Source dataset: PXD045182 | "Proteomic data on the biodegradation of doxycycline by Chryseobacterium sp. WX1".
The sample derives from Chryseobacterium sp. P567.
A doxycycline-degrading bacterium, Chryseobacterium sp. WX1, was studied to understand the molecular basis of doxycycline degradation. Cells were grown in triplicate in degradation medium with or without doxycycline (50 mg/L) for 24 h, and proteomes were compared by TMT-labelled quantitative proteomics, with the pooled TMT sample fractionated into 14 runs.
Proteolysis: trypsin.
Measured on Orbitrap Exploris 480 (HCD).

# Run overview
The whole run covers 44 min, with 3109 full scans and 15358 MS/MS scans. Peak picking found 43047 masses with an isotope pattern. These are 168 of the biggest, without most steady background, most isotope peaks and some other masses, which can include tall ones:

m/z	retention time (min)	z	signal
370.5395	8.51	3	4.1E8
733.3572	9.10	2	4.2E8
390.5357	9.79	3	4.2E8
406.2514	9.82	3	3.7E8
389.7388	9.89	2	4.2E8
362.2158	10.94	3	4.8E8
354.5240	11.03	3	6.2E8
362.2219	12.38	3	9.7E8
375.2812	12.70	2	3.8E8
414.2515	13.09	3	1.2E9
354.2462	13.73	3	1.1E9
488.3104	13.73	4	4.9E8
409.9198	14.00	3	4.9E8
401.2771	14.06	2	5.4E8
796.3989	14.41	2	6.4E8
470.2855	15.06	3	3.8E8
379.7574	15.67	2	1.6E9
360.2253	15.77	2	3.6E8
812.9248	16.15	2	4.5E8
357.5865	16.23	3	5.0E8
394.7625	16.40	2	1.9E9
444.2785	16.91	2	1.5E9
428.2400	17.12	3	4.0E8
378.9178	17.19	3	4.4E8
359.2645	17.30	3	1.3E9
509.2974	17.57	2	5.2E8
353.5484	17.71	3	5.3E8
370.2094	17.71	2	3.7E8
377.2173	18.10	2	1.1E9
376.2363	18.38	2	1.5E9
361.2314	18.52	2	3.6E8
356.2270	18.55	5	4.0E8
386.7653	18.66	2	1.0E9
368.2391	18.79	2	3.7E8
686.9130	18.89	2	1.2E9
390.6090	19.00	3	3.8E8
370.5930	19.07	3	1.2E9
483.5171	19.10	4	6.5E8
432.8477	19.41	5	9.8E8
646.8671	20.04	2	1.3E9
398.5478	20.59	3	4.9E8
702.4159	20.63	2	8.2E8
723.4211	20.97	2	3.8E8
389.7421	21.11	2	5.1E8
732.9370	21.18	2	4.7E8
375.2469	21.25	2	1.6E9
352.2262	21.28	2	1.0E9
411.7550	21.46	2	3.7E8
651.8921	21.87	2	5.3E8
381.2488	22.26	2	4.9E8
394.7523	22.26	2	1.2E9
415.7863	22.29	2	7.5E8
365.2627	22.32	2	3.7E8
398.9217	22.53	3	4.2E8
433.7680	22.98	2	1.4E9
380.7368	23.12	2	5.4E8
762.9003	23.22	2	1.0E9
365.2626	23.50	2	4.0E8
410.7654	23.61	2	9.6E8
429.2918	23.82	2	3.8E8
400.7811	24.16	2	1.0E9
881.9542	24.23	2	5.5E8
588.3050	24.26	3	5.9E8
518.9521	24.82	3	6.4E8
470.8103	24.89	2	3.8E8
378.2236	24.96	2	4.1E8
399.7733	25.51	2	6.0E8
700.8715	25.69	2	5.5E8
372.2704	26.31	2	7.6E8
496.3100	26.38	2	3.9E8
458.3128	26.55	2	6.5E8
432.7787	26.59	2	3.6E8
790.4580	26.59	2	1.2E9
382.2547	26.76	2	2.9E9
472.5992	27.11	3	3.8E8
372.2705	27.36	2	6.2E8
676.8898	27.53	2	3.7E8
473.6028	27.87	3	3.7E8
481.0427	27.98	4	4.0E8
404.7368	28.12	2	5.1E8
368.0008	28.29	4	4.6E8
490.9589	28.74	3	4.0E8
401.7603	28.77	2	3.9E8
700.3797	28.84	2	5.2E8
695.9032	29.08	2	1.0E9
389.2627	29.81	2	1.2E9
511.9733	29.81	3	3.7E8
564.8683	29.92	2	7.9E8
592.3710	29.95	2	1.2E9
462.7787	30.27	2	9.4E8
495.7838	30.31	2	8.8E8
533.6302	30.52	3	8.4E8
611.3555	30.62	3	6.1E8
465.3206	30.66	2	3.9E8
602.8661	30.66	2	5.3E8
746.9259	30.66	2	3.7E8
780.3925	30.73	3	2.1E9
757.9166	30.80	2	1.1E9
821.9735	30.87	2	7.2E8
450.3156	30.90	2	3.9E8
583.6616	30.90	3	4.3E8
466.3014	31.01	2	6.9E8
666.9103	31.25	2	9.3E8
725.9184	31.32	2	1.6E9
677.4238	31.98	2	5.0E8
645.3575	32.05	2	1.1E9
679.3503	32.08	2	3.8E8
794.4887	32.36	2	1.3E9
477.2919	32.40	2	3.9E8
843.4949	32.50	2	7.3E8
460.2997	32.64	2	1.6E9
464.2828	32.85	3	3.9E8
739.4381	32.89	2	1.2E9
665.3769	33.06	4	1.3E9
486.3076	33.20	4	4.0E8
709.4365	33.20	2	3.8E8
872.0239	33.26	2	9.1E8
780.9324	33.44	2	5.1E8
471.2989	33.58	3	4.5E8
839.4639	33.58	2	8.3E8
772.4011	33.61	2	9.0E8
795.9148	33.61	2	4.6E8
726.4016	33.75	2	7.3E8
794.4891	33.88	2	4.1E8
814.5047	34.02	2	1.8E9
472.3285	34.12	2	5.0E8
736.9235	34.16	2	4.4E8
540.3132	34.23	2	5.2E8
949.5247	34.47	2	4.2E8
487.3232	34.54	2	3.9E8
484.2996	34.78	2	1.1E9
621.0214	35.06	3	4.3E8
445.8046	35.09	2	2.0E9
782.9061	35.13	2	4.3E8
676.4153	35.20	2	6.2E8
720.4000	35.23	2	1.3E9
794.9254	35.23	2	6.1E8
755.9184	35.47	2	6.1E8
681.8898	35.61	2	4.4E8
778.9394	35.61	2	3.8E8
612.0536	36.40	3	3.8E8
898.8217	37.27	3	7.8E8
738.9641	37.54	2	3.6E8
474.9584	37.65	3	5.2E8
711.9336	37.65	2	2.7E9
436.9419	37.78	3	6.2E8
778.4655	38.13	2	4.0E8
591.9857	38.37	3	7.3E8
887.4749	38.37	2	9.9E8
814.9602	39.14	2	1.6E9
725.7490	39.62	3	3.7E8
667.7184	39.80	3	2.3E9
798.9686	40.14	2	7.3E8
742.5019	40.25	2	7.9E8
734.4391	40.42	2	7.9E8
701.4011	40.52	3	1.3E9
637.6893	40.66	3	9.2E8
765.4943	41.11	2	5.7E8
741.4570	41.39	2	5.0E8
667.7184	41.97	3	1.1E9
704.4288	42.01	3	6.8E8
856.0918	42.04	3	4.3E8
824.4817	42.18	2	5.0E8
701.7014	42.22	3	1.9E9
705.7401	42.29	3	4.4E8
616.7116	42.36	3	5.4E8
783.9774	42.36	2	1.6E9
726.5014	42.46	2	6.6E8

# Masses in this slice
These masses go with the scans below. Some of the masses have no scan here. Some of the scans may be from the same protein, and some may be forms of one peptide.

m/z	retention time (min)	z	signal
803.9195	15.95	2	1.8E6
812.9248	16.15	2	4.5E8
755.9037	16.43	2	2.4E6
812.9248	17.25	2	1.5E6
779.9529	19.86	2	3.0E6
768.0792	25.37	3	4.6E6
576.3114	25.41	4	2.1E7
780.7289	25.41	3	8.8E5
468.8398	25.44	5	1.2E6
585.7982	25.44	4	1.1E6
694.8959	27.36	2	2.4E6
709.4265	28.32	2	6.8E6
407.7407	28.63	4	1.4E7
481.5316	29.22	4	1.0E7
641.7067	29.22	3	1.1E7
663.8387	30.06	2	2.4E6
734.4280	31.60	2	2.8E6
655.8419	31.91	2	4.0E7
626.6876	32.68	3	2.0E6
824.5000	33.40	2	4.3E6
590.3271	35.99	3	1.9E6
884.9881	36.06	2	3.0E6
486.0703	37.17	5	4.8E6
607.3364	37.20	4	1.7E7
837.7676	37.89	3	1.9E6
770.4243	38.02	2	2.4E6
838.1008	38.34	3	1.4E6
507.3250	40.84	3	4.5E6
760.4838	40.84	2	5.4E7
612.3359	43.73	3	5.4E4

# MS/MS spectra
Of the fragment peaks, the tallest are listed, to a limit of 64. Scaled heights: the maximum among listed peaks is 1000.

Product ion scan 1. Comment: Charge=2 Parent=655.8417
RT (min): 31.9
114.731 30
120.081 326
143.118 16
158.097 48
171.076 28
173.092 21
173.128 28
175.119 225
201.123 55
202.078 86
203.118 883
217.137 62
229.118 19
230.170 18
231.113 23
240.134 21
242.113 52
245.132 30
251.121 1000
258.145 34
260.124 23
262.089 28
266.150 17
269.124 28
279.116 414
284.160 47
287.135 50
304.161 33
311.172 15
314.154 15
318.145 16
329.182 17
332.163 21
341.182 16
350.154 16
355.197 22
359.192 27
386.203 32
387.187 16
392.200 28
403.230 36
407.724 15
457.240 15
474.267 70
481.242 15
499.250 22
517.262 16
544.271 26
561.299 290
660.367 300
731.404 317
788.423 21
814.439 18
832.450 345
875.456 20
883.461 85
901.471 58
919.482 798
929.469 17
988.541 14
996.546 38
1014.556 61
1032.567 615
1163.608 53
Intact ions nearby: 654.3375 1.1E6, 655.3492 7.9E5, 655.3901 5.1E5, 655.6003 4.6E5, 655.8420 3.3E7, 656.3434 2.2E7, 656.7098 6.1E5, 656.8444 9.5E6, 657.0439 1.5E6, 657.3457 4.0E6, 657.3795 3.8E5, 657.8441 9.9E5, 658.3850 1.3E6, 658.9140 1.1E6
Best hit: FMLSTAVSAVER [confident, 99%]
Source protein: Dihydrolipoyl dehydrogenase (lpdA, A0A411DQB5, Chryseobacterium indologenes)
Assignments: 120.081 Imm-F | 173.092 TA internal | 173.128 LS-CO internal | 175.119 y1 | 201.123 LS internal | 217.137 ML-CO internal | 229.118 VE internal | 240.134 AVS-H2O internal | 242.113 STA-H2O internal | 245.132 ML internal | 251.121 a2 | 258.145 AVS internal | 260.124 STA internal | 279.116 b2 | 287.135 y2-NH3 | 304.161 y2 | 314.154 MLS-H2O internal | 329.182 AVSA internal | 332.163 MLS internal | 359.192 STAV internal | 386.203 y3-NH3 | 387.187 SAVE internal | 392.200 b3 | 403.230 y3 | 407.724 y8-H2O++ | 457.240 y4-NH3 | 474.267 y4 | 544.271 y5-NH3 | 561.299 y5 | 660.367 y6 | 731.404 y7 | 814.439 y8-H2O | 832.450 y8 | 901.471 y9-H2O | 919.482 y9 | 1014.556 y10-H2O | 1032.567 y10 | 1163.608 y11

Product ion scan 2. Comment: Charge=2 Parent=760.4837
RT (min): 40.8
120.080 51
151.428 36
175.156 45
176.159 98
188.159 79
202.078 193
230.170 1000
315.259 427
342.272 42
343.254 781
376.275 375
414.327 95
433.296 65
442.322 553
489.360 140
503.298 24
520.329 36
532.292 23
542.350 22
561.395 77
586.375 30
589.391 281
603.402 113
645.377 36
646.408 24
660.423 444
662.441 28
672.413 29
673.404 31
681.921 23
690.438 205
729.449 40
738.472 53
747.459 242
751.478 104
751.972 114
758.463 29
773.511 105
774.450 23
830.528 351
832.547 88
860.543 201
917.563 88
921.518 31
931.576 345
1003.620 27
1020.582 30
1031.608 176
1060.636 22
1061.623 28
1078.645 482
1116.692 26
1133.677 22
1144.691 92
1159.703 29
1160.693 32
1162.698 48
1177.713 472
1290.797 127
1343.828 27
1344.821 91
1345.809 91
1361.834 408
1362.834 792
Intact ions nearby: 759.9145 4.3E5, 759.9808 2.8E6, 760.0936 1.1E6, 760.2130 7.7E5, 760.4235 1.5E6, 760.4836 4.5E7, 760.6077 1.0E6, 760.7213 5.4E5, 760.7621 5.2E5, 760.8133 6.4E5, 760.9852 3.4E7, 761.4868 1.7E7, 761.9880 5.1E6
Best hit: [+229.1629]-IVFTGIGNLK[+229.1629] [confident, 99%]
Source protein: Efflux RND transporter periplasmic adaptor subunit (EU348_06045, A0A411DK79, Chryseobacterium indologenes)
Assignments: 120.080 Imm-F | 230.170 tag ion | 315.259 a1 | 343.254 b1 | 376.275 y1 | 414.327 a2 | 442.322 b2 | 489.360 y2 | 561.395 a3 | 586.375 y3-NH3 | 589.391 b3 | 603.402 y3 | 660.423 y4 | 662.441 a4 | 690.438 b4 | 729.449 b5-H2O | 747.459 b5 | 751.478 precursor-H2O++ | 751.972 precursor-NH3++ | 773.511 y5 | 830.528 y6 | 832.547 a6 | 860.543 b6 | 917.563 b7 | 931.576 y7 | 1031.608 b8 | 1060.636 y8-H2O | 1061.623 y8-NH3 | 1078.645 y8 | 1116.692 a9 | 1144.691 b9 | 1159.703 y9-H2O | 1160.693 y9-NH3 | 1177.713 y9

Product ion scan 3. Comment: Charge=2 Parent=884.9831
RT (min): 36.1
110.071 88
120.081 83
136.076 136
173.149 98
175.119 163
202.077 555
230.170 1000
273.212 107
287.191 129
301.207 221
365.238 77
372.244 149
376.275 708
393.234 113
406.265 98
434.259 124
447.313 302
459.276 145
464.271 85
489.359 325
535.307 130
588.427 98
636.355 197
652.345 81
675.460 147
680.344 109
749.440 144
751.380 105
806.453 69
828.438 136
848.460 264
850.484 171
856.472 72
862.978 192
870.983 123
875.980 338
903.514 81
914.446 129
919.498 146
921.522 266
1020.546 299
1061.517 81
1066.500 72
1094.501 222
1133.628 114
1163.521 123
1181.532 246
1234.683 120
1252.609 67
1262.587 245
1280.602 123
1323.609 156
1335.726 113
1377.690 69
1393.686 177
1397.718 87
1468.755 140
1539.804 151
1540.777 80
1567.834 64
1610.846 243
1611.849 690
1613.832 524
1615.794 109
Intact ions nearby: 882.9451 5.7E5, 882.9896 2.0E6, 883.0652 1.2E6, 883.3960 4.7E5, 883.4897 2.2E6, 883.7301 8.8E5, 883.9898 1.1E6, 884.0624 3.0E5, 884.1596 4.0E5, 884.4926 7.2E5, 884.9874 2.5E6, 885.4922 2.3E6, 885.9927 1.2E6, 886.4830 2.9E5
Best hit: [+229.1629]-GFTTITAPVSGYIGR [fairly confident, 90%]
Source protein: Efflux RND transporter periplasmic adaptor subunit (EU348_06045, A0A411DK79, Chryseobacterium indologenes)
Assignments: 120.081 Imm-F | 136.076 Imm-Y | 175.119 y1 | 230.170 tag ion | 287.191 b1 | 406.265 a2 | 434.259 b2 | 535.307 b3 | 636.355 b4 | 652.345 y6 | 749.440 b5 | 848.460 y8 | 850.484 b6 | 875.980 precursor-H2O++ | 903.514 b7-H2O | 919.498 y9 | 921.522 b7 | 1020.546 y10 | 1133.628 y11 | 1234.683 y12 | 1335.726 y13

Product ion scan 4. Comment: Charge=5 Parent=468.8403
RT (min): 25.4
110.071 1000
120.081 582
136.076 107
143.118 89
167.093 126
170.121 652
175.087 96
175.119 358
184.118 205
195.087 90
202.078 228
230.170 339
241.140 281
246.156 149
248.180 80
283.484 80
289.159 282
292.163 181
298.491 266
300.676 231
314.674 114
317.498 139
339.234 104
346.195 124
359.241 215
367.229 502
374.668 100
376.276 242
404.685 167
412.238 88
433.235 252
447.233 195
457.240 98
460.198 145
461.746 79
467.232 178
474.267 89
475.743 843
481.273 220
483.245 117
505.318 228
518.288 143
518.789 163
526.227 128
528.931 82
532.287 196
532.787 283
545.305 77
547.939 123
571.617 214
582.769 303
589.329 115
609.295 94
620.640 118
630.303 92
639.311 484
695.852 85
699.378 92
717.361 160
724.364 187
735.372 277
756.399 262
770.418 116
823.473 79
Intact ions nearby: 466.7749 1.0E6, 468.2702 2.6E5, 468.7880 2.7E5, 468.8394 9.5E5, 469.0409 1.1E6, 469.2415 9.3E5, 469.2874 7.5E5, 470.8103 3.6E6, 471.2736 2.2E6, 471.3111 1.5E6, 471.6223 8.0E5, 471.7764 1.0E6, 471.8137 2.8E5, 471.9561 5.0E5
Best hit: [+229.1629]-HNFAGHGIIINEPQADIAR + a calcium ion in place of two protons (+37.947 Da) (site open) [fairly confident, 90%]
Source protein: Dihydrolipoyl dehydrogenase (lpdA, A0A411DQB5, Chryseobacterium indologenes)
Assignments: 110.071 Imm-H | 120.081 Imm-F | 167.093 GH-CO internal | 175.119 y1 | 184.118 b1++ | 195.087 GH internal | 230.170 tag ion | 241.140 b2++ | 246.156 y2 | 298.491 b6+++ | 314.674 b3++ | 317.498 b7+++ | 339.234 a1 | 359.241 y3 | 367.229 b1 | 447.233 b6++ | 457.240 y4-NH3 | 460.198 y8-H2O++ | 467.232 b7-NH3++ | 474.267 y4 | 475.743 b7++ | 481.273 b2 | 526.227 y9++ | 528.931 y14+++ | 532.287 b8++ | 545.305 y5 | 547.939 y15+++ | 571.617 y16+++ | 582.769 y10++ | 620.640 y17+++ | 630.303 y11-H2O++ | 639.311 y11++ | 695.852 y12++ | 699.378 b4 | 724.364 y13++ | 756.399 b5 | 770.418 y7

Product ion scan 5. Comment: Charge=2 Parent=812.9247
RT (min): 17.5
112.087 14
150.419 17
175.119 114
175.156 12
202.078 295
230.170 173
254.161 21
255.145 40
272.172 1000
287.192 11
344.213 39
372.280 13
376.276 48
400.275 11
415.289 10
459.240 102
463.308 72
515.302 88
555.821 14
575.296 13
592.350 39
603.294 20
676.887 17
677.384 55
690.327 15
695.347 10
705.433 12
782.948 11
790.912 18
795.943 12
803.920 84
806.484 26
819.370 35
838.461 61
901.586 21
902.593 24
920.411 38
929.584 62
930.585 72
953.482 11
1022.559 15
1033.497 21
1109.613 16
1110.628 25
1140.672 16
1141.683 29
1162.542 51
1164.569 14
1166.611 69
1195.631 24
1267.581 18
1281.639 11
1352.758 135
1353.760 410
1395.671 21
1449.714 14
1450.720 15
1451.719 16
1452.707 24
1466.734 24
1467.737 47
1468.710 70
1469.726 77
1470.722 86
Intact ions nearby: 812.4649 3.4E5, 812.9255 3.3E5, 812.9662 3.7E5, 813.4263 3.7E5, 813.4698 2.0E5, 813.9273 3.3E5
Best hit: [+229.1629]-NDGSSETIESK[+229.1629] [confident, 99%]
Source protein: Dihydrolipoyl dehydrogenase (lpdA, A0A411DQB5, Chryseobacterium indologenes)
Assignments: 230.170 tag ion | 344.213 b1 | 376.276 y1 | 459.240 b2 | 463.308 y2 | 575.296 y9-NH3++ | 592.350 y3 | 603.294 b4 | 690.327 b5 | 705.433 y4 | 803.920 precursor-H2O++ | 806.484 y5 | 819.370 b6 | 920.411 b7 | 1022.559 y7 | 1033.497 b8 | 1162.542 b9 | 1166.611 y9 | 1281.639 y10

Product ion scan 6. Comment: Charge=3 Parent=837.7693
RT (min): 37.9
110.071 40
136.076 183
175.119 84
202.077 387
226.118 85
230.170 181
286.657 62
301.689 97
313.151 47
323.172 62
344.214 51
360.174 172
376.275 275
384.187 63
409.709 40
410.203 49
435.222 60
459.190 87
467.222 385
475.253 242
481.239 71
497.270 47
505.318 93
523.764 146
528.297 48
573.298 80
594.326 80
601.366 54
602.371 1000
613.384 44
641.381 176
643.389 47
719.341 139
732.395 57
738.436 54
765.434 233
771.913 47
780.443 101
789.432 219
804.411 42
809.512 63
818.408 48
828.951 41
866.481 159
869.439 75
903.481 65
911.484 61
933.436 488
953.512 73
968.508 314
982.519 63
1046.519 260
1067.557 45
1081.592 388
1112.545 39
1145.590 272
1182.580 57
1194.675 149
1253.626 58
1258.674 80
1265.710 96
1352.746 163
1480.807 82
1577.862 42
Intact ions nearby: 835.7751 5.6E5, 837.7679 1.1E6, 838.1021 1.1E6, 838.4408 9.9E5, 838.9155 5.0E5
Best hit: [+229.1629]-NMPM[+15.9949]VDLVIADNSTYPEK[+229.1629] [confident, 99%]
Source protein: Efflux RND transporter periplasmic adaptor subunit (EU348_06045, A0A411DK79, Chryseobacterium indologenes)
Assignments: 136.076 Imm-Y | 230.170 tag ion | 301.689 y3++ | 344.214 b1 | 376.275 y1 | 459.190 PM[+15.9949]VD internal | 475.253 b2 | 505.318 y2 | 602.371 y3 | 719.341 b4 | 765.434 y4 | 818.408 b5 | 866.481 y5 | 869.439 b6-CH4SO | 933.436 b6 | 953.512 y6 | 982.519 b7-CH4SO | 1046.519 b7 | 1067.557 y7 | 1081.592 b8-CH4SO | 1145.590 b8 | 1182.580 y8 | 1194.675 b9-CH4SO | 1253.626 y9 | 1258.674 b9 | 1265.710 b10-CH4SO

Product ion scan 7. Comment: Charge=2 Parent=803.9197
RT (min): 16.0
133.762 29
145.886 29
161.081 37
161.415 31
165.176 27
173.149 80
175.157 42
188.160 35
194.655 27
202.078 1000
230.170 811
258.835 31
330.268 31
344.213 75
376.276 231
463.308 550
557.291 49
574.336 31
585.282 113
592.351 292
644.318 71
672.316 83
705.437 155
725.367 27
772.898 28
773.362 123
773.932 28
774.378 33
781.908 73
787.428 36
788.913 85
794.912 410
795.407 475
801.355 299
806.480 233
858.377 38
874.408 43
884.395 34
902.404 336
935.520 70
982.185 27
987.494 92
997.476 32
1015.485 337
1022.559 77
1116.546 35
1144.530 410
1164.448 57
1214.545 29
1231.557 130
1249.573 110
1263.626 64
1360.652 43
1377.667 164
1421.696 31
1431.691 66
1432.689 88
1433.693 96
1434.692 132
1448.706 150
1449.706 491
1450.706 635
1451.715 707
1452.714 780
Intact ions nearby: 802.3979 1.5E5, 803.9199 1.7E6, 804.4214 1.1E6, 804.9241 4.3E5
Compared with scan 5, the neutral mass is about 18.01 Da lighter. Recurring here: that scan's b1, y1, y2, y3, y4, y5 and y7. Moved by the same mass: that scan's b4 to 585.282, b5 to 672.316, b6 to 801.355, b7 to 902.404, b8 to 1015.485.
Best hit: [+229.1629]-NDGS[-18.0106]SETIESK[+229.1629] [tentative, 50%] or [+229.1629]-ND[-18.0106]GSSETIESK[+229.1629] [doubtful, 35%]
Source protein: Dihydrolipoyl dehydrogenase (lpdA, A0A411DQB5, Chryseobacterium indologenes)
Assignments, assuming the first: 230.170 tag ion | 344.213 b1 | 376.276 y1 | 463.308 y2 | 557.291 a4 | 574.336 y3-H2O | 585.282 b4 | 592.351 y3 | 644.318 a5 | 672.316 b5 | 705.437 y4 | 773.362 a6 | 794.912 precursor-H2O++ | 795.407 precursor-NH3++ | 801.355 b6 | 806.480 y5 | 874.408 a7 | 884.395 b7-H2O | 902.404 b7 | 935.520 y6 | 987.494 a8 | 997.476 b8-H2O | 1015.485 b8 | 1022.559 y7 | 1144.530 b9 | 1214.545 b10-NH3 | 1231.557 b10 | 1263.626 y10

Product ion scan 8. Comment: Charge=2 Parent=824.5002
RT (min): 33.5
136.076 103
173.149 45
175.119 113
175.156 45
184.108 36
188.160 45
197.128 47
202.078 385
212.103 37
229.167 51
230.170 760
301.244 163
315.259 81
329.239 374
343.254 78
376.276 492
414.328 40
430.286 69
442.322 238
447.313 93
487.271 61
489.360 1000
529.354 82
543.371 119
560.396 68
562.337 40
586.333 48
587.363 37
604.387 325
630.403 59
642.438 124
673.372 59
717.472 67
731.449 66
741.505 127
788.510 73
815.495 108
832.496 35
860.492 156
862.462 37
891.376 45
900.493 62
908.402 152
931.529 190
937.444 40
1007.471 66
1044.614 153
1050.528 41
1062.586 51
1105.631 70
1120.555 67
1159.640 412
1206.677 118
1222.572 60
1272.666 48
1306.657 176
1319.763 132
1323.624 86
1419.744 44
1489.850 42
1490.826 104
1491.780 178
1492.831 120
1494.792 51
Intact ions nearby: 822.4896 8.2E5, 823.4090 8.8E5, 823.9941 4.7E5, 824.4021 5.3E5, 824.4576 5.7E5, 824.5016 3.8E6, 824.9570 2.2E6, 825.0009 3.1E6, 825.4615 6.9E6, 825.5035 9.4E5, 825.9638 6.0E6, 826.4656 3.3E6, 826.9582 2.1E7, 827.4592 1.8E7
Best hit: [+229.1629]-VITSTEALN[+0.9840]LK[+229.1629] [confident, 99%]
Source protein: Dihydrolipoyl dehydrogenase (lpdA, A0A411DQB5, Chryseobacterium indologenes)
Assignments: 230.170 tag ion | 301.244 a1 | 329.239 b1 | 376.276 y1 | 414.328 a2 | 442.322 b2 | 489.360 y2 | 543.371 b3 | 587.363 y3-NH3 | 604.387 y3 | 630.403 b4 | 717.472 y4 | 731.449 b5 | 788.510 y5 | 815.495 precursor-H2O++ | 832.496 a6 | 860.492 b6 | 931.529 b7 | 1044.614 b8 | 1105.631 y8 | 1159.640 b9 | 1206.677 y9 | 1319.763 y10

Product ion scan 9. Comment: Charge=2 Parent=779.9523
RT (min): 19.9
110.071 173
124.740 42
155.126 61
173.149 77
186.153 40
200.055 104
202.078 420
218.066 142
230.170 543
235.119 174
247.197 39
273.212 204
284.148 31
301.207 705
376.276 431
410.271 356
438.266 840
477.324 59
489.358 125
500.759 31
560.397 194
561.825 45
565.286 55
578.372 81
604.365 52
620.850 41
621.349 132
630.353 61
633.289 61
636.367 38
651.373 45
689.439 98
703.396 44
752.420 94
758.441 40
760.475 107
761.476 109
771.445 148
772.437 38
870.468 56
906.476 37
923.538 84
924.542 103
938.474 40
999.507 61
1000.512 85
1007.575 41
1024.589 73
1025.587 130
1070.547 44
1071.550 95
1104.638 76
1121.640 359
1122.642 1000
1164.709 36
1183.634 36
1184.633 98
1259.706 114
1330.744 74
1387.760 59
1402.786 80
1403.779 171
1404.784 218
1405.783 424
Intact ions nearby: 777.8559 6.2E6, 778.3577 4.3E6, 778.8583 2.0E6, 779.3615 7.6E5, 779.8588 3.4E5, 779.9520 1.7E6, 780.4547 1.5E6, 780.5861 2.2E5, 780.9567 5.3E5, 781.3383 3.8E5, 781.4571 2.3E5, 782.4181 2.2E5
Best hit: [+229.1629]-AHPTYAEAIK[+229.1629] [confident, 99%]
Source protein: Dihydrolipoyl dehydrogenase (lpdA, A0A411DQB5, Chryseobacterium indologenes)
Assignments: 110.071 Imm-H | 230.170 tag ion | 235.119 HP internal | 273.212 a1 | 301.207 b1 | 376.276 y1 | 410.271 a2 | 438.266 b2 | 489.358 y2 | 560.397 y3 | 620.850 y9-H2O++ | 633.289 PTYAEA internal | 636.367 b4 | 689.439 y4 | 760.475 y5 | 771.445 precursor-NH3++ | 870.468 b6 | 923.538 y6 | 999.507 b7 | 1024.589 y7 | 1070.547 b8 | 1121.640 y8 | 1183.634 b9

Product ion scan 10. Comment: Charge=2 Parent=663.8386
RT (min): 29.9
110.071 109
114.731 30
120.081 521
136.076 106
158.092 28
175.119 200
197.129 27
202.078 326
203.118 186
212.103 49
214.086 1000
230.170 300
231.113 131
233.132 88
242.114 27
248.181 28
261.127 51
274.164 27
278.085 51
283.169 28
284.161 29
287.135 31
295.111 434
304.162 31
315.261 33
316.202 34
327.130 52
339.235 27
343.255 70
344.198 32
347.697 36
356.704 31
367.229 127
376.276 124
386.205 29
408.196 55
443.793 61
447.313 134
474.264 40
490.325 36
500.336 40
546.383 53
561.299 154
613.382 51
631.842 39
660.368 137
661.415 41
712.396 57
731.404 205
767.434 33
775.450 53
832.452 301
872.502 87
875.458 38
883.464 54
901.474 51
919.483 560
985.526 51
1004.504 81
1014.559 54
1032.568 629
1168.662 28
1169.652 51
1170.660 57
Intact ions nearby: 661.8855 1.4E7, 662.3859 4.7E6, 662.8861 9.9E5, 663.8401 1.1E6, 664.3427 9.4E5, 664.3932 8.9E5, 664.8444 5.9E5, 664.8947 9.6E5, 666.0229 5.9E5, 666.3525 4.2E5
Relative to scan 1, the neutral mass is about 15.99 Da heavier. The peaks in common include scan 1's y2, y4, y5, y6, y7, y8, y9 and y10. Shifted by that mass: that scan's b2 to 295.111, b3 to 408.196.
Best hit: FM[+15.9949]LSTAVSAVER [confident, 99%]
Source protein: Dihydrolipoyl dehydrogenase (lpdA, A0A411DQB5, Chryseobacterium indologenes)
Assignments: 120.081 Imm-F | 158.092 y1-NH3 | 175.119 y1 | 231.113 b2-CH4SO | 233.132 M[+15.9949]L-CO internal | 261.127 M[+15.9949]L internal | 287.135 y2-NH3 | 295.111 b2 | 304.162 y2 | 344.198 b3-CH4SO | 386.205 y3-NH3 | 408.196 b3 | 474.264 y4 | 561.299 y5 | 631.842 precursor-CH4SO++ | 660.368 y6 | 731.404 y7 | 832.452 y8 | 901.474 y9-H2O | 919.483 y9 | 1014.559 y10-H2O | 1032.568 y10

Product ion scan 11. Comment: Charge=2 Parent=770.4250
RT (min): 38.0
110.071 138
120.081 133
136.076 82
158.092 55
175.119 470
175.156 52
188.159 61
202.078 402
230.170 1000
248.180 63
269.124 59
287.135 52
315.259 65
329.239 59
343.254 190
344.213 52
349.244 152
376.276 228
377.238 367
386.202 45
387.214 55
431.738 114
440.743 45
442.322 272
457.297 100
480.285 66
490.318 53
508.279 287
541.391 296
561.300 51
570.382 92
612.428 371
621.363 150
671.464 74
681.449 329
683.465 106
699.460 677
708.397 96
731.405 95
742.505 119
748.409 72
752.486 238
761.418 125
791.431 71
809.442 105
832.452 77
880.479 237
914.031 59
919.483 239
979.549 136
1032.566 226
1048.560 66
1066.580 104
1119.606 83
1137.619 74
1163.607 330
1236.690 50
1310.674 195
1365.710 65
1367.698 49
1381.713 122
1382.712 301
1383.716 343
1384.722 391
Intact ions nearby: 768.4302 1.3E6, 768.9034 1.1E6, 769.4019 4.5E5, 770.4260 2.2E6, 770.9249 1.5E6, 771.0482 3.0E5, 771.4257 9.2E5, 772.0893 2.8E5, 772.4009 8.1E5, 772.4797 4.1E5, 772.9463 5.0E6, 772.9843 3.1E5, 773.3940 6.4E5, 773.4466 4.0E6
Compared with scan 1, the neutral mass is about 229.17 Da heavier. Shared peaks include that scan's y1, y5, y7, y8, y9, y10 and y11. Shifted by that mass: that scan's b2 to 508.279, b3 to 621.363.
Best hit: [+229.1629]-FMLSTAVSAVER [confident, 99%]
Source protein: Dihydrolipoyl dehydrogenase (lpdA, A0A411DQB5, Chryseobacterium indologenes)
Assignments: 120.081 Imm-F | 158.092 y1-NH3 | 175.119 y1 | 230.170 tag ion | 287.135 y2-NH3 | 349.244 a1 | 377.238 b1 | 386.202 y3-NH3 | 480.285 a2 | 508.279 b2 | 561.300 y5 | 621.363 b3 | 708.397 b4 | 731.405 y7 | 761.418 precursor-H2O++ | 791.431 b5-H2O | 809.442 b5 | 832.452 y8 | 880.479 b6 | 919.483 y9 | 979.549 b7 | 1032.566 y10 | 1048.560 b8-H2O | 1066.580 b8 | 1119.606 b9-H2O | 1137.619 b9 | 1163.607 y11 | 1236.690 b10

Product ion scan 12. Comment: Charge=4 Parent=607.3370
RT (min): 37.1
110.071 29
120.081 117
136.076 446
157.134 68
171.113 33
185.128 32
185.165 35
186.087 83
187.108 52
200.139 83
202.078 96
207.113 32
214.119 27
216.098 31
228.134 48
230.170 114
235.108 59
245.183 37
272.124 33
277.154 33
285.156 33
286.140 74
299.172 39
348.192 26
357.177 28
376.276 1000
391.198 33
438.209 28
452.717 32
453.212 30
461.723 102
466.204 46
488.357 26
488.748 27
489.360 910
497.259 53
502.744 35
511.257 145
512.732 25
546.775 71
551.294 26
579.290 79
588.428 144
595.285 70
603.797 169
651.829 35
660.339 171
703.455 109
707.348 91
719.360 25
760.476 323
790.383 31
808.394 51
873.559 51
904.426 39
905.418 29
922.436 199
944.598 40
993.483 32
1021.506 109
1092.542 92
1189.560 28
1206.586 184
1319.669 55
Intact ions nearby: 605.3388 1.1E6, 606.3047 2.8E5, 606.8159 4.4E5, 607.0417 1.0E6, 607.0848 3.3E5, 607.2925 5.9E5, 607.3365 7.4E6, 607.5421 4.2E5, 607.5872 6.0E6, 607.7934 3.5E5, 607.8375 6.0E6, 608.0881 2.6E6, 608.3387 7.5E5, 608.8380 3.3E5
Best hit: VNDHLQTNVANIYAIGDVIK[+229.1629] [confident, 99%]
Source protein: Dihydrolipoyl dehydrogenase (lpdA, A0A411DQB5, Chryseobacterium indologenes)
Assignments: 110.071 Imm-H | 136.076 Imm-Y | 157.134 AI-CO internal | 171.113 VA internal | 185.128 AI internal | 186.087 AN internal | 200.139 NI-CO internal | 207.113 YA-CO internal | 214.119 b2 | 216.098 TN internal | 228.134 NI internal | 230.170 tag ion | 235.108 YA internal | 245.183 y2++ | 272.124 GDV internal | 277.154 IY internal | 285.156 NVA internal | 286.140 IGD internal | 299.172 ANI internal | 348.192 IYA internal | 357.177 AIGD internal | 376.276 y1 | 391.198 NIY internal | 438.209 a4 | 452.717 b8-H2O++ | 453.212 b8-NH3++ | 461.723 b8++ | 466.204 b4 | 489.360 y2 | 502.744 b9-NH3++ | 511.257 b9++ | 546.775 b10++ | 551.294 a5 | 579.290 b5 | 588.428 y3 | 595.285 b11-NH3++ | 603.797 b11++ | 651.829 b12-NH3++ | 660.339 b12++ | 703.455 y4 | 707.348 b6 | 760.476 y5 | 790.383 b7-H2O | 808.394 b7 | 873.559 y6 | 904.426 b8-H2O | 905.418 b8-NH3 | 922.436 b8 | 944.598 y7 | 1021.506 b9 | 1092.542 b10 | 1189.560 b11-NH3 | 1206.586 b11 | 1319.669 b12

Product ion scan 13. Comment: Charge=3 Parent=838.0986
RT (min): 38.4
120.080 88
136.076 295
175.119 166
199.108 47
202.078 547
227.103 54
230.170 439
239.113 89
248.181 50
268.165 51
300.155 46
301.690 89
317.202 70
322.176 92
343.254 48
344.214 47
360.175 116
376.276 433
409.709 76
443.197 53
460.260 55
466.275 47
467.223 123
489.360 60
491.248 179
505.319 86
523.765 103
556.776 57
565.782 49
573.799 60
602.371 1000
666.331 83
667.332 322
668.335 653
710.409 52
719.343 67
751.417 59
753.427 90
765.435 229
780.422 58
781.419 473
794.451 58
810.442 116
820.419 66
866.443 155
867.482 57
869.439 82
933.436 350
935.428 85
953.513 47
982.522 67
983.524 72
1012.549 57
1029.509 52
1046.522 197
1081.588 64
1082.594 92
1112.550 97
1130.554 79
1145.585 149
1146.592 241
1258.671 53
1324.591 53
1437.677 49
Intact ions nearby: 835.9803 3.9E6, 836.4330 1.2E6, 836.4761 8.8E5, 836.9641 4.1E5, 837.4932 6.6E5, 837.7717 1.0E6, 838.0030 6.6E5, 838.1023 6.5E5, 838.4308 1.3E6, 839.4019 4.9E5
Best hit: [+229.1629]-NM[+15.9949]PMVDLVIADNSTYPEK[+229.1629] via the M+1 peak [leaning, 80%] or [+229.1629]-NM[+15.9949]PMVDLVIADN[+0.9840]STYPEK[+229.1629] [doubtful, 15%]
Source protein: Efflux RND transporter periplasmic adaptor subunit (EU348_06045, A0A411DK79, Chryseobacterium indologenes)
Assignments, assuming the first: 136.076 Imm-Y | 199.108 PE-CO internal | 227.103 PE internal | 230.170 tag ion | 300.155 IAD internal | 301.690 y3++ | 344.214 b1 | 376.276 y1 | 443.197 PMVD internal | 491.248 b2 | 505.319 y2 | 602.371 y3 | 719.343 b4 | 765.435 y4 | 781.419 y12-NH3++ | 869.439 b6-CH4SO | 933.436 b6 | 953.513 y6 | 982.522 b7-CH4SO | 983.524 b7-CH4SO isotope | 1046.522 b7 | 1081.588 b8-CH4SO | 1082.594 b8-CH4SO isotope | 1145.585 b8 | 1146.592 b8 isotope | 1258.671 b9

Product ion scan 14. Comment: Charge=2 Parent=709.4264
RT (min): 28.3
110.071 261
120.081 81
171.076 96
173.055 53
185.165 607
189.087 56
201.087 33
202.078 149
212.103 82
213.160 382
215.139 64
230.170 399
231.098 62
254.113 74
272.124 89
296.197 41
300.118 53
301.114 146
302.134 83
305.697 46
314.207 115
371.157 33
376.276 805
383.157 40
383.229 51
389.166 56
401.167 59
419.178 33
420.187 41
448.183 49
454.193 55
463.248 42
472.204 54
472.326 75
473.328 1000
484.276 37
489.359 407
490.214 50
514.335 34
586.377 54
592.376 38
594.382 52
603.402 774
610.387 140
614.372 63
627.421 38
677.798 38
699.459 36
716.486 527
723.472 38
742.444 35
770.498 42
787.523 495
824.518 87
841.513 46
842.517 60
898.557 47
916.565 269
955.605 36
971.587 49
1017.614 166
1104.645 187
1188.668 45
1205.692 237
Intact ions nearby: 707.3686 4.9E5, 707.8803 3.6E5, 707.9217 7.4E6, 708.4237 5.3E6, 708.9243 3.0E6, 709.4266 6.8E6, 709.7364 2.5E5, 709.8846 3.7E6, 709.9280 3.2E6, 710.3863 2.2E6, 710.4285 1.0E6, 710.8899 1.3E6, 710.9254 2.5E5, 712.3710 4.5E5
Best hit: VITSTEALNLK[+229.1629] [confident, 99%]
Source protein: Dihydrolipoyl dehydrogenase (lpdA, A0A411DQB5, Chryseobacterium indologenes)
Assignments: 171.076 TS-H2O internal | 185.165 a2 | 189.087 TS internal | 201.087 EA internal | 213.160 b2 | 215.139 IT internal | 230.170 tag ion | 231.098 TE internal | 296.197 b3-H2O | 302.134 TEA internal | 314.207 b3 | 376.276 y1 | 383.229 b4-H2O | 389.166 STEA internal | 419.178 TSTE internal | 484.276 b5-H2O | 489.359 y2 | 586.377 y3-NH3 | 603.402 y3 | 699.459 y4-NH3 | 716.486 y4 | 770.498 y5-NH3 | 787.523 y5 | 898.557 y6-H2O | 916.565 y6 | 1017.614 y7 | 1104.645 y8 | 1188.668 y9-NH3 | 1205.692 y9

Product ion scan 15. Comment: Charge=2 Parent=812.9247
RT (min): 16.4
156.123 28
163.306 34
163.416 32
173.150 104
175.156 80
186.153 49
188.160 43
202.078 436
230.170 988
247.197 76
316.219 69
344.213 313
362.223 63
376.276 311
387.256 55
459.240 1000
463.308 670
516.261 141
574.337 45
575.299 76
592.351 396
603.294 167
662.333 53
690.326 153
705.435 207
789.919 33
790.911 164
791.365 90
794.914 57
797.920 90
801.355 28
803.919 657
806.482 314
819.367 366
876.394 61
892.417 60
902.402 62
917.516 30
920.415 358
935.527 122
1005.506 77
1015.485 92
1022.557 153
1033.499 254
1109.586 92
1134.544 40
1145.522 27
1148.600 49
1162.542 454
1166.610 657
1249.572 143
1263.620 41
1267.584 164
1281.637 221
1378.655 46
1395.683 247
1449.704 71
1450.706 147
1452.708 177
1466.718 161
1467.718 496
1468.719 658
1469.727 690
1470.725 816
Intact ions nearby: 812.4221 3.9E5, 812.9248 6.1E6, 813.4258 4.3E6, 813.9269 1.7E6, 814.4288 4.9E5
Same precursor as scan 5. The peaks in common include that scan's y1, y2, y3, y4, y5, y7, y9 and y10.
Best hit: [+229.1629]-NDGSSETIESK[+229.1629] [confident, 99%]
Source protein: Dihydrolipoyl dehydrogenase (lpdA, A0A411DQB5, Chryseobacterium indologenes)
Assignments: 230.170 tag ion | 316.219 a1 | 344.213 b1 | 376.276 y1 | 459.240 b2 | 463.308 y2 | 516.261 b3 | 574.337 y3-H2O | 575.299 y9-NH3++ | 592.351 y3 | 603.294 b4 | 662.333 a5 | 690.326 b5 | 705.435 y4 | 801.355 b6-H2O | 803.919 precursor-H2O++ | 806.482 y5 | 819.367 b6 | 892.417 a7 | 902.402 b7-H2O | 917.516 y6-H2O | 920.415 b7 | 935.527 y6 | 1005.506 a8 | 1015.485 b8-H2O | 1022.557 y7 | 1033.499 b8 | 1109.586 y8 | 1134.544 a9 | 1145.522 b9-NH3 | 1148.600 y9-H2O | 1162.542 b9 | 1166.610 y9 | 1249.572 b10 | 1263.620 y10-H2O | 1281.637 y10

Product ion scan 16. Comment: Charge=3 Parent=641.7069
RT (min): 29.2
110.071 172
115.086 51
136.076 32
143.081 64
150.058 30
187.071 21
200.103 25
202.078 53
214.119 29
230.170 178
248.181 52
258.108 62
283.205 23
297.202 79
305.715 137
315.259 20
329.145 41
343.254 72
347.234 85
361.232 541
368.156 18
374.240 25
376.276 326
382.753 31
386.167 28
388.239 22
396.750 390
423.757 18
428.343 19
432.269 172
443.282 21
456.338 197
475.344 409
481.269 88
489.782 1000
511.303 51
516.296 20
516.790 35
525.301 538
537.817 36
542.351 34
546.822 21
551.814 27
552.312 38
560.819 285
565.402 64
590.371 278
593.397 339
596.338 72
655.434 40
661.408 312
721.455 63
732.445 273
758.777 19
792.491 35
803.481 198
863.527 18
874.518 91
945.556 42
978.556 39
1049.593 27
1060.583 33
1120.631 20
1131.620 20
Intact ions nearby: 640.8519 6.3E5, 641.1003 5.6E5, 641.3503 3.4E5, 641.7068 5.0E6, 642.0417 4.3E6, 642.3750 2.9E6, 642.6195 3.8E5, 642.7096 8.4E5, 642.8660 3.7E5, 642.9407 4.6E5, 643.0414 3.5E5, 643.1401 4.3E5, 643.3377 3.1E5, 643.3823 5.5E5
Best hit: [+229.1629]-LLHQAADAAAAADVK[+229.1629] [confident, 99%]
Source protein: Cation:proton antiporter (EU348_03645, A0A411DJ17, Chryseobacterium indologenes)
Assignments: 110.071 Imm-H | 115.086 AA-CO internal | 143.081 AA internal | 187.071 AD internal | 200.103 QA internal | 214.119 AAA internal | 230.170 tag ion | 258.108 AAD internal | 297.202 b3++ | 315.259 a1 | 329.145 AADA internal | 343.254 b1 | 361.232 b4++ | 376.276 y1 | 386.167 QAAD internal | 388.239 b5-NH3++ | 396.750 b5++ | 423.757 b6-NH3++ | 428.343 a2 | 432.269 b6++ | 456.338 b2 | 475.344 y2 | 481.269 b7-NH3++ | 489.782 b7++ | 516.296 b8-H2O++ | 516.790 b8-NH3++ | 525.301 b8++ | 551.814 b9-H2O++ | 560.819 b9++ | 565.402 a3 | 590.371 y3 | 593.397 b3 | 596.338 b10++ | 661.408 y4 | 721.455 b4 | 732.445 y5 | 792.491 b5 | 803.481 y6 | 863.527 b6 | 874.518 y7 | 945.556 y8 | 978.556 b7 | 1049.593 b8 | 1060.583 y9 | 1120.631 b9 | 1131.620 y10

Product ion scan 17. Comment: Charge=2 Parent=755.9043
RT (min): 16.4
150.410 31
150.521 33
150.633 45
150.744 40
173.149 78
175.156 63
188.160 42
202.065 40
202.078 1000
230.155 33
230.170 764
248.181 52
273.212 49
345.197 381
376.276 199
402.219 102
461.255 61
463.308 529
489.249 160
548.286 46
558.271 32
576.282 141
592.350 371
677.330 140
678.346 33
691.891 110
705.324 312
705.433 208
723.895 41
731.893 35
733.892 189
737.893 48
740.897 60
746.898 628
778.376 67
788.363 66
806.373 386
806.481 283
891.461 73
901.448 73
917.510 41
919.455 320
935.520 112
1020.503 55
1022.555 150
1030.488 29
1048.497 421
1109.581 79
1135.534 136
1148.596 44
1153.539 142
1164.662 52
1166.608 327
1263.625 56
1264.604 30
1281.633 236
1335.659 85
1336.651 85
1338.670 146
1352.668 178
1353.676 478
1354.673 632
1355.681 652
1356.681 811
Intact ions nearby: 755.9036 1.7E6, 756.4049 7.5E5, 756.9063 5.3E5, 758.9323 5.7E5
Relative to scan 5, the neutral mass is about 114.04 Da lighter. Shared peaks include that scan's y1, y2, y3, y4, y5, y7 and y9. Moved by the same mass: that scan's b2 to 345.197 (b1 here), b4 to 489.249 (b3 here), b5 to 576.282 (b4 here), b6 to 705.324 (b5 here), b7 to 806.373 (b6 here).
Best hit: [+229.1629]-DGSSETIESK[+229.1629] [confident, 99%]
Source protein: Dihydrolipoyl dehydrogenase (lpdA, A0A411DQB5, Chryseobacterium indologenes)
Assignments: 230.170 tag ion | 345.197 b1 | 376.276 y1 | 402.219 b2 | 461.255 a3 | 463.308 y2 | 489.249 b3 | 548.286 a4 | 558.271 b4-H2O | 576.282 b4 | 592.350 y3 | 677.330 a5 | 705.324 b5 | 705.433 y4 | 746.898 precursor-H2O++ | 778.376 a6 | 788.363 b6-H2O | 806.373 b6 | 806.481 y5 | 891.461 a7 | 901.448 b7-H2O | 917.510 y6-H2O | 919.455 b7 | 935.520 y6 | 1020.503 a8 | 1022.555 y7 | 1030.488 b8-H2O | 1048.497 b8 | 1109.581 y8 | 1135.534 b9 | 1148.596 y9-H2O | 1166.608 y9

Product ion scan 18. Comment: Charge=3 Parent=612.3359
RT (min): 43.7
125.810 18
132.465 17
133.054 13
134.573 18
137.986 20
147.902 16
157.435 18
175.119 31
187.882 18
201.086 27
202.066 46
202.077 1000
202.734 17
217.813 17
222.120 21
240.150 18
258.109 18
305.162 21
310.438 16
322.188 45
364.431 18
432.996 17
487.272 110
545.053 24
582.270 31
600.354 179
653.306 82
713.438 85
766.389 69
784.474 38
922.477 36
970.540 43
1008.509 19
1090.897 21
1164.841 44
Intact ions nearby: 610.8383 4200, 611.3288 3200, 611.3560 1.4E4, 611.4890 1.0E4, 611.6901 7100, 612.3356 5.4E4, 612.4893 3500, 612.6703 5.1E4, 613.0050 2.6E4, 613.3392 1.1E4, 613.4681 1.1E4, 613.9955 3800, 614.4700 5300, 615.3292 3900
Best hit: [+229.1629]-AADLIAEGVIAMEFR [confident, 99%]
Source protein: Dihydrolipoyl dehydrogenase (lpdA, A0A411DQB5, Chryseobacterium indologenes)
Assignments: 175.119 y1 | 258.109 AEG internal | 305.162 y2-NH3 | 322.188 y2 | 487.272 b3 | 582.270 y4 | 600.354 b4 | 653.306 y5 | 713.438 b5 | 766.389 y6 | 784.474 b6 | 922.477 y8 | 970.540 b8

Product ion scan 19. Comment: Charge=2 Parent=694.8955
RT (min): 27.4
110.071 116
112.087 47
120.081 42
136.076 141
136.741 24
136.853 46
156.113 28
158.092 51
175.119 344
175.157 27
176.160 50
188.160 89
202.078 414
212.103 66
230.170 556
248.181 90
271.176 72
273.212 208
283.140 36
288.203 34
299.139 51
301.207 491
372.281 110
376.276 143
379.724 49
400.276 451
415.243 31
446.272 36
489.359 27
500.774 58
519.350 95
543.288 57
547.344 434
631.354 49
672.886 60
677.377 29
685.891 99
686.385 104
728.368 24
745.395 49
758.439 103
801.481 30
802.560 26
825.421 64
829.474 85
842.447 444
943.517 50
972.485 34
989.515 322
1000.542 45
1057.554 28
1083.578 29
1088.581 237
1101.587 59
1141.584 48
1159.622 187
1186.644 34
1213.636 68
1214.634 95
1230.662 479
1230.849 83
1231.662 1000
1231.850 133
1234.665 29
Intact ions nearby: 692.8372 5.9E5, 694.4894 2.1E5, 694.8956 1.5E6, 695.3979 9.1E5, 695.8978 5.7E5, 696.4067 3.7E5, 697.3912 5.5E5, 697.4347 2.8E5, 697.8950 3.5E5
Best hit: [+229.1629]-AVFPNANGTLR [confident, 99%]
Source protein: Efflux RND transporter periplasmic adaptor subunit (EU348_06045, A0A411DK79, Chryseobacterium indologenes)
Assignments: 112.087 Imm-R-NH3 | 120.081 Imm-F | 158.092 y1-NH3 | 175.119 y1 | 212.103 PN internal | 230.170 tag ion | 271.176 y2-NH3 | 273.212 a1 | 283.140 PNA internal | 288.203 y2 | 301.207 b1 | 372.281 a2 | 400.276 b2 | 446.272 y4 | 519.350 a3 | 543.288 y5-NH3 | 547.344 b3 | 631.354 y6 | 685.891 precursor-H2O++ | 686.385 precursor-NH3++ | 728.368 y7-NH3 | 745.395 y7 | 758.439 b5 | 801.481 a6 | 825.421 y8-NH3 | 829.474 b6 | 842.447 y8 | 943.517 b7 | 972.485 y9-NH3 | 989.515 y9 | 1000.542 b8 | 1083.578 b9-H2O | 1088.581 y10 | 1101.587 b9

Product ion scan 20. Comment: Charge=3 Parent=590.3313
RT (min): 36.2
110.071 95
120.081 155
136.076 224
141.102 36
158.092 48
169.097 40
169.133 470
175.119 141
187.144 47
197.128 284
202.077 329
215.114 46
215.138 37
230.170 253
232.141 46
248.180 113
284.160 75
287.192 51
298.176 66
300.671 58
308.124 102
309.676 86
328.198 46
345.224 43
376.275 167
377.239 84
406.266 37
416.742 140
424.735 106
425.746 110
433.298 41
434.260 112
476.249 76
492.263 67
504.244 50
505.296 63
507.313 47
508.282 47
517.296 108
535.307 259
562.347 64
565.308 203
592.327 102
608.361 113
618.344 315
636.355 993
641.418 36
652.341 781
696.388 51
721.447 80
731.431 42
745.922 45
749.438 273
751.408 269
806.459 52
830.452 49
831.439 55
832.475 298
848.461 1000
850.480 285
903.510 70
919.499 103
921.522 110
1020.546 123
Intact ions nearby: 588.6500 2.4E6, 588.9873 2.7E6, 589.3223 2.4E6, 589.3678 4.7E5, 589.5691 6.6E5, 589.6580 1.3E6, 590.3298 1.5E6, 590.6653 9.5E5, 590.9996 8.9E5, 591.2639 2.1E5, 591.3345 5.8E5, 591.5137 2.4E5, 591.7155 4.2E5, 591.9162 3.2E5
Same neutral mass as scan 3, in a different charge state and at about the same time. Recurring here: scan 3's b5, b6, b7, y1, y6, y8, y9 and y10.
Best hit: [+229.1629]-GFTTITAPVSGYIGR [confident, 99%]
Source protein: Efflux RND transporter periplasmic adaptor subunit (EU348_06045, A0A411DK79, Chryseobacterium indologenes)
Assignments: 120.081 Imm-F | 136.076 Imm-Y | 141.102 AP-CO internal | 158.092 y1-NH3 | 169.097 AP internal | 169.133 PV-CO internal | 175.119 y1 | 187.144 TI-CO internal | 197.128 PV internal | 215.114 y2-NH3 | 215.138 TI internal | 230.170 tag ion | 232.141 y2 | 284.160 PVS internal | 287.192 b1 | 308.124 SGY internal | 328.198 y3-NH3 | 345.224 y3 | 406.266 a2 | 424.735 y8++ | 434.260 b2 | 504.244 PVSGY internal | 507.313 a3 | 508.282 y4 | 517.296 b3-H2O | 535.307 b3 | 565.308 y5 | 608.361 a4 | 618.344 b4-H2O | 636.355 b4 | 652.341 y6 | 721.447 a5 | 731.431 b5-H2O | 749.438 b5 | 751.408 y7 | 830.452 y8-H2O | 831.439 y8-NH3 | 832.475 b6-H2O | 848.461 y8 | 850.480 b6 | 903.510 b7-H2O | 919.499 y9 | 921.522 b7 | 1020.546 y10

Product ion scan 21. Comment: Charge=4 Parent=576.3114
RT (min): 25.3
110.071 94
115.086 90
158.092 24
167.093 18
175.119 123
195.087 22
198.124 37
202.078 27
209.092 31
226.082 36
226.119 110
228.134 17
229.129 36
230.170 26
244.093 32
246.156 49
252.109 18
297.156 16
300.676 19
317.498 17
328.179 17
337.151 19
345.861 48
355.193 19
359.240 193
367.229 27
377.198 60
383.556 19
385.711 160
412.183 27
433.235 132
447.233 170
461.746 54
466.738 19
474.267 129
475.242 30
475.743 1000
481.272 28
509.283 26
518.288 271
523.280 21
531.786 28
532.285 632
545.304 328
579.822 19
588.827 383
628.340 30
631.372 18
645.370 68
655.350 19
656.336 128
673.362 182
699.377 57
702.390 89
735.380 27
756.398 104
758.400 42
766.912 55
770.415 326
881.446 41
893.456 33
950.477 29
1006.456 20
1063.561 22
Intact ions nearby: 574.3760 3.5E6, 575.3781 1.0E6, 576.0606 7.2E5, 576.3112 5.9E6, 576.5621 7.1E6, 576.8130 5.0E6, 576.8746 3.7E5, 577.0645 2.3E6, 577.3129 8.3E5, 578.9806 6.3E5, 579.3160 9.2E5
Compared with scan 4, this peptide measures about 37.95 Da lighter. Shared peaks include that scan's b7+++, b8++, y1, y2, y3, y4, y5 and y7.
Best hit: [+229.1629]-HNFAGHGIIINEPQADIAR [confident, 99%]
Source protein: Dihydrolipoyl dehydrogenase (lpdA, A0A411DQB5, Chryseobacterium indologenes)
Assignments: 110.071 Imm-H | 158.092 y1-NH3 | 167.093 GH-CO internal | 175.119 y1 | 195.087 GH internal | 198.124 PQ-CO internal | 226.082 NE-H2O internal | 226.119 PQ internal | 228.134 IN internal | 229.129 y2-NH3 | 230.170 tag ion | 244.093 NE internal | 246.156 y2 | 252.109 GHG internal | 297.156 PQA internal | 317.498 b7+++ | 328.179 y6-H2O++ | 355.193 b8+++ | 359.240 y3 | 367.229 b1 | 377.198 y7-NH3++ | 385.711 y7++ | 412.183 PQAD internal | 447.233 b6++ | 466.738 b7-H2O++ | 474.267 y4 | 475.743 b7++ | 481.272 b2 | 523.280 b8-H2O++ | 532.285 b8++ | 545.304 y5 | 579.822 b9-H2O++ | 588.827 b9++ | 628.340 b3 | 645.370 b10++ | 655.350 y6-H2O | 656.336 y6-NH3 | 673.362 y6 | 699.377 b4 | 702.390 b11++ | 756.398 b5 | 758.400 b12-NH3++ | 766.912 b12++ | 770.415 y7 | 881.446 y8-H2O | 893.456 b6 | 950.477 b7 | 1063.561 b8

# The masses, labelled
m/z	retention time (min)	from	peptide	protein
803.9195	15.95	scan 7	[+229.1629]-NDGS[-18.0106]SETIESK[+229.1629] (site uncertain)	lpdA
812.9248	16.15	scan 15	[+229.1629]-NDGSSETIESK[+229.1629]	lpdA
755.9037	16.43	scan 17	[+229.1629]-DGSSETIESK[+229.1629]	lpdA
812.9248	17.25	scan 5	[+229.1629]-NDGSSETIESK[+229.1629]	lpdA
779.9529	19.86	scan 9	[+229.1629]-AHPTYAEAIK[+229.1629]	lpdA
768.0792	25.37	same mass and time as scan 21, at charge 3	[+229.1629]-HNFAGHGIIINEPQADIAR	lpdA
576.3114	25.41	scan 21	[+229.1629]-HNFAGHGIIINEPQADIAR	lpdA
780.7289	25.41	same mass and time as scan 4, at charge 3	[+229.1629]-HNFAGHGIIINEPQADIAR, carrying a calcium ion in place of two protons (+37.947 Da) at an undetermined site	lpdA
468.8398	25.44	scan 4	[+229.1629]-HNFAGHGIIINEPQADIAR with a calcium ion in place of two protons (+37.947 Da) (unlocalised)	lpdA
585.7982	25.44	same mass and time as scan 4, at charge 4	[+229.1629]-HNFAGHGIIINEPQADIAR with a calcium ion in place of two protons (+37.947 Da); the site is not settled	lpdA
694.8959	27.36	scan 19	[+229.1629]-AVFPNANGTLR	Efflux RND transporter periplasmic adaptor subunit (A0A411DK79)
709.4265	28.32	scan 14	VITSTEALNLK[+229.1629]	lpdA
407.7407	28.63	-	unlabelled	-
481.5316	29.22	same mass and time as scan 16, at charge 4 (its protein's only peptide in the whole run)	[+229.1629]-LLHQAADAAAAADVK[+229.1629]	Cation:proton antiporter (A0A411DJ17) (rests on one peptide)
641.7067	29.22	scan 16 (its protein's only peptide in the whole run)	[+229.1629]-LLHQAADAAAAADVK[+229.1629]	Cation:proton antiporter (A0A411DJ17) (rests on one peptide)
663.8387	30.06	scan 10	FM[+15.9949]LSTAVSAVER	lpdA
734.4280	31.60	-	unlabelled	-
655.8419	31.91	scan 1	FMLSTAVSAVER	lpdA
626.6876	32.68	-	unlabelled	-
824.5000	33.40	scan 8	[+229.1629]-VITSTEALN[+0.9840]LK[+229.1629]	lpdA
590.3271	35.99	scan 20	[+229.1629]-GFTTITAPVSGYIGR	Efflux RND transporter periplasmic adaptor subunit (A0A411DK79)
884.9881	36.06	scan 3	[+229.1629]-GFTTITAPVSGYIGR	Efflux RND transporter periplasmic adaptor subunit (A0A411DK79)
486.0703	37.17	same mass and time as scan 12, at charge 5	VNDHLQTNVANIYAIGDVIK[+229.1629]	lpdA
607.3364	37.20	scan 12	VNDHLQTNVANIYAIGDVIK[+229.1629]	lpdA
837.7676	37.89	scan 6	[+229.1629]-NMPM[+15.9949]VDLVIADNSTYPEK[+229.1629]	Efflux RND transporter periplasmic adaptor subunit (A0A411DK79)
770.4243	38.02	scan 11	[+229.1629]-FMLSTAVSAVER	lpdA
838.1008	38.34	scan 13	[+229.1629]-NM[+15.9949]PMVDLVIADNSTYPEK[+229.1629] via the M+1 peak (uncertain)	Efflux RND transporter periplasmic adaptor subunit (A0A411DK79)
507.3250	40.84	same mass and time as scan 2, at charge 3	[+229.1629]-IVFTGIGNLK[+229.1629]	Efflux RND transporter periplasmic adaptor subunit (A0A411DK79)
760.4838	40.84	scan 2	[+229.1629]-IVFTGIGNLK[+229.1629]	Efflux RND transporter periplasmic adaptor subunit (A0A411DK79)
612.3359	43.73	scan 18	[+229.1629]-AADLIAEGVIAMEFR	lpdA

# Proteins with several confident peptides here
- Scans 1, 4, 5, 7, 8, 9, 10, 11, 12, 14, 15, 17, 18 and 21: 8 peptides of Dihydrolipoyl dehydrogenase (lpdA, A0A411DQB5, Chryseobacterium indologenes). These scans cover residues 65-83, 128-138, 161-171, 232-243, 297-316, 418-432 and 444-453 of its 467 residues.
- Scans 2, 3, 6, 13, 19 and 20: 4 peptides of Efflux RND transporter periplasmic adaptor subunit (EU348_06045, A0A411DK79, Chryseobacterium indologenes). These scans cover residues 170-184, 239-256, 277-287 and 356-365 of its 386 residues.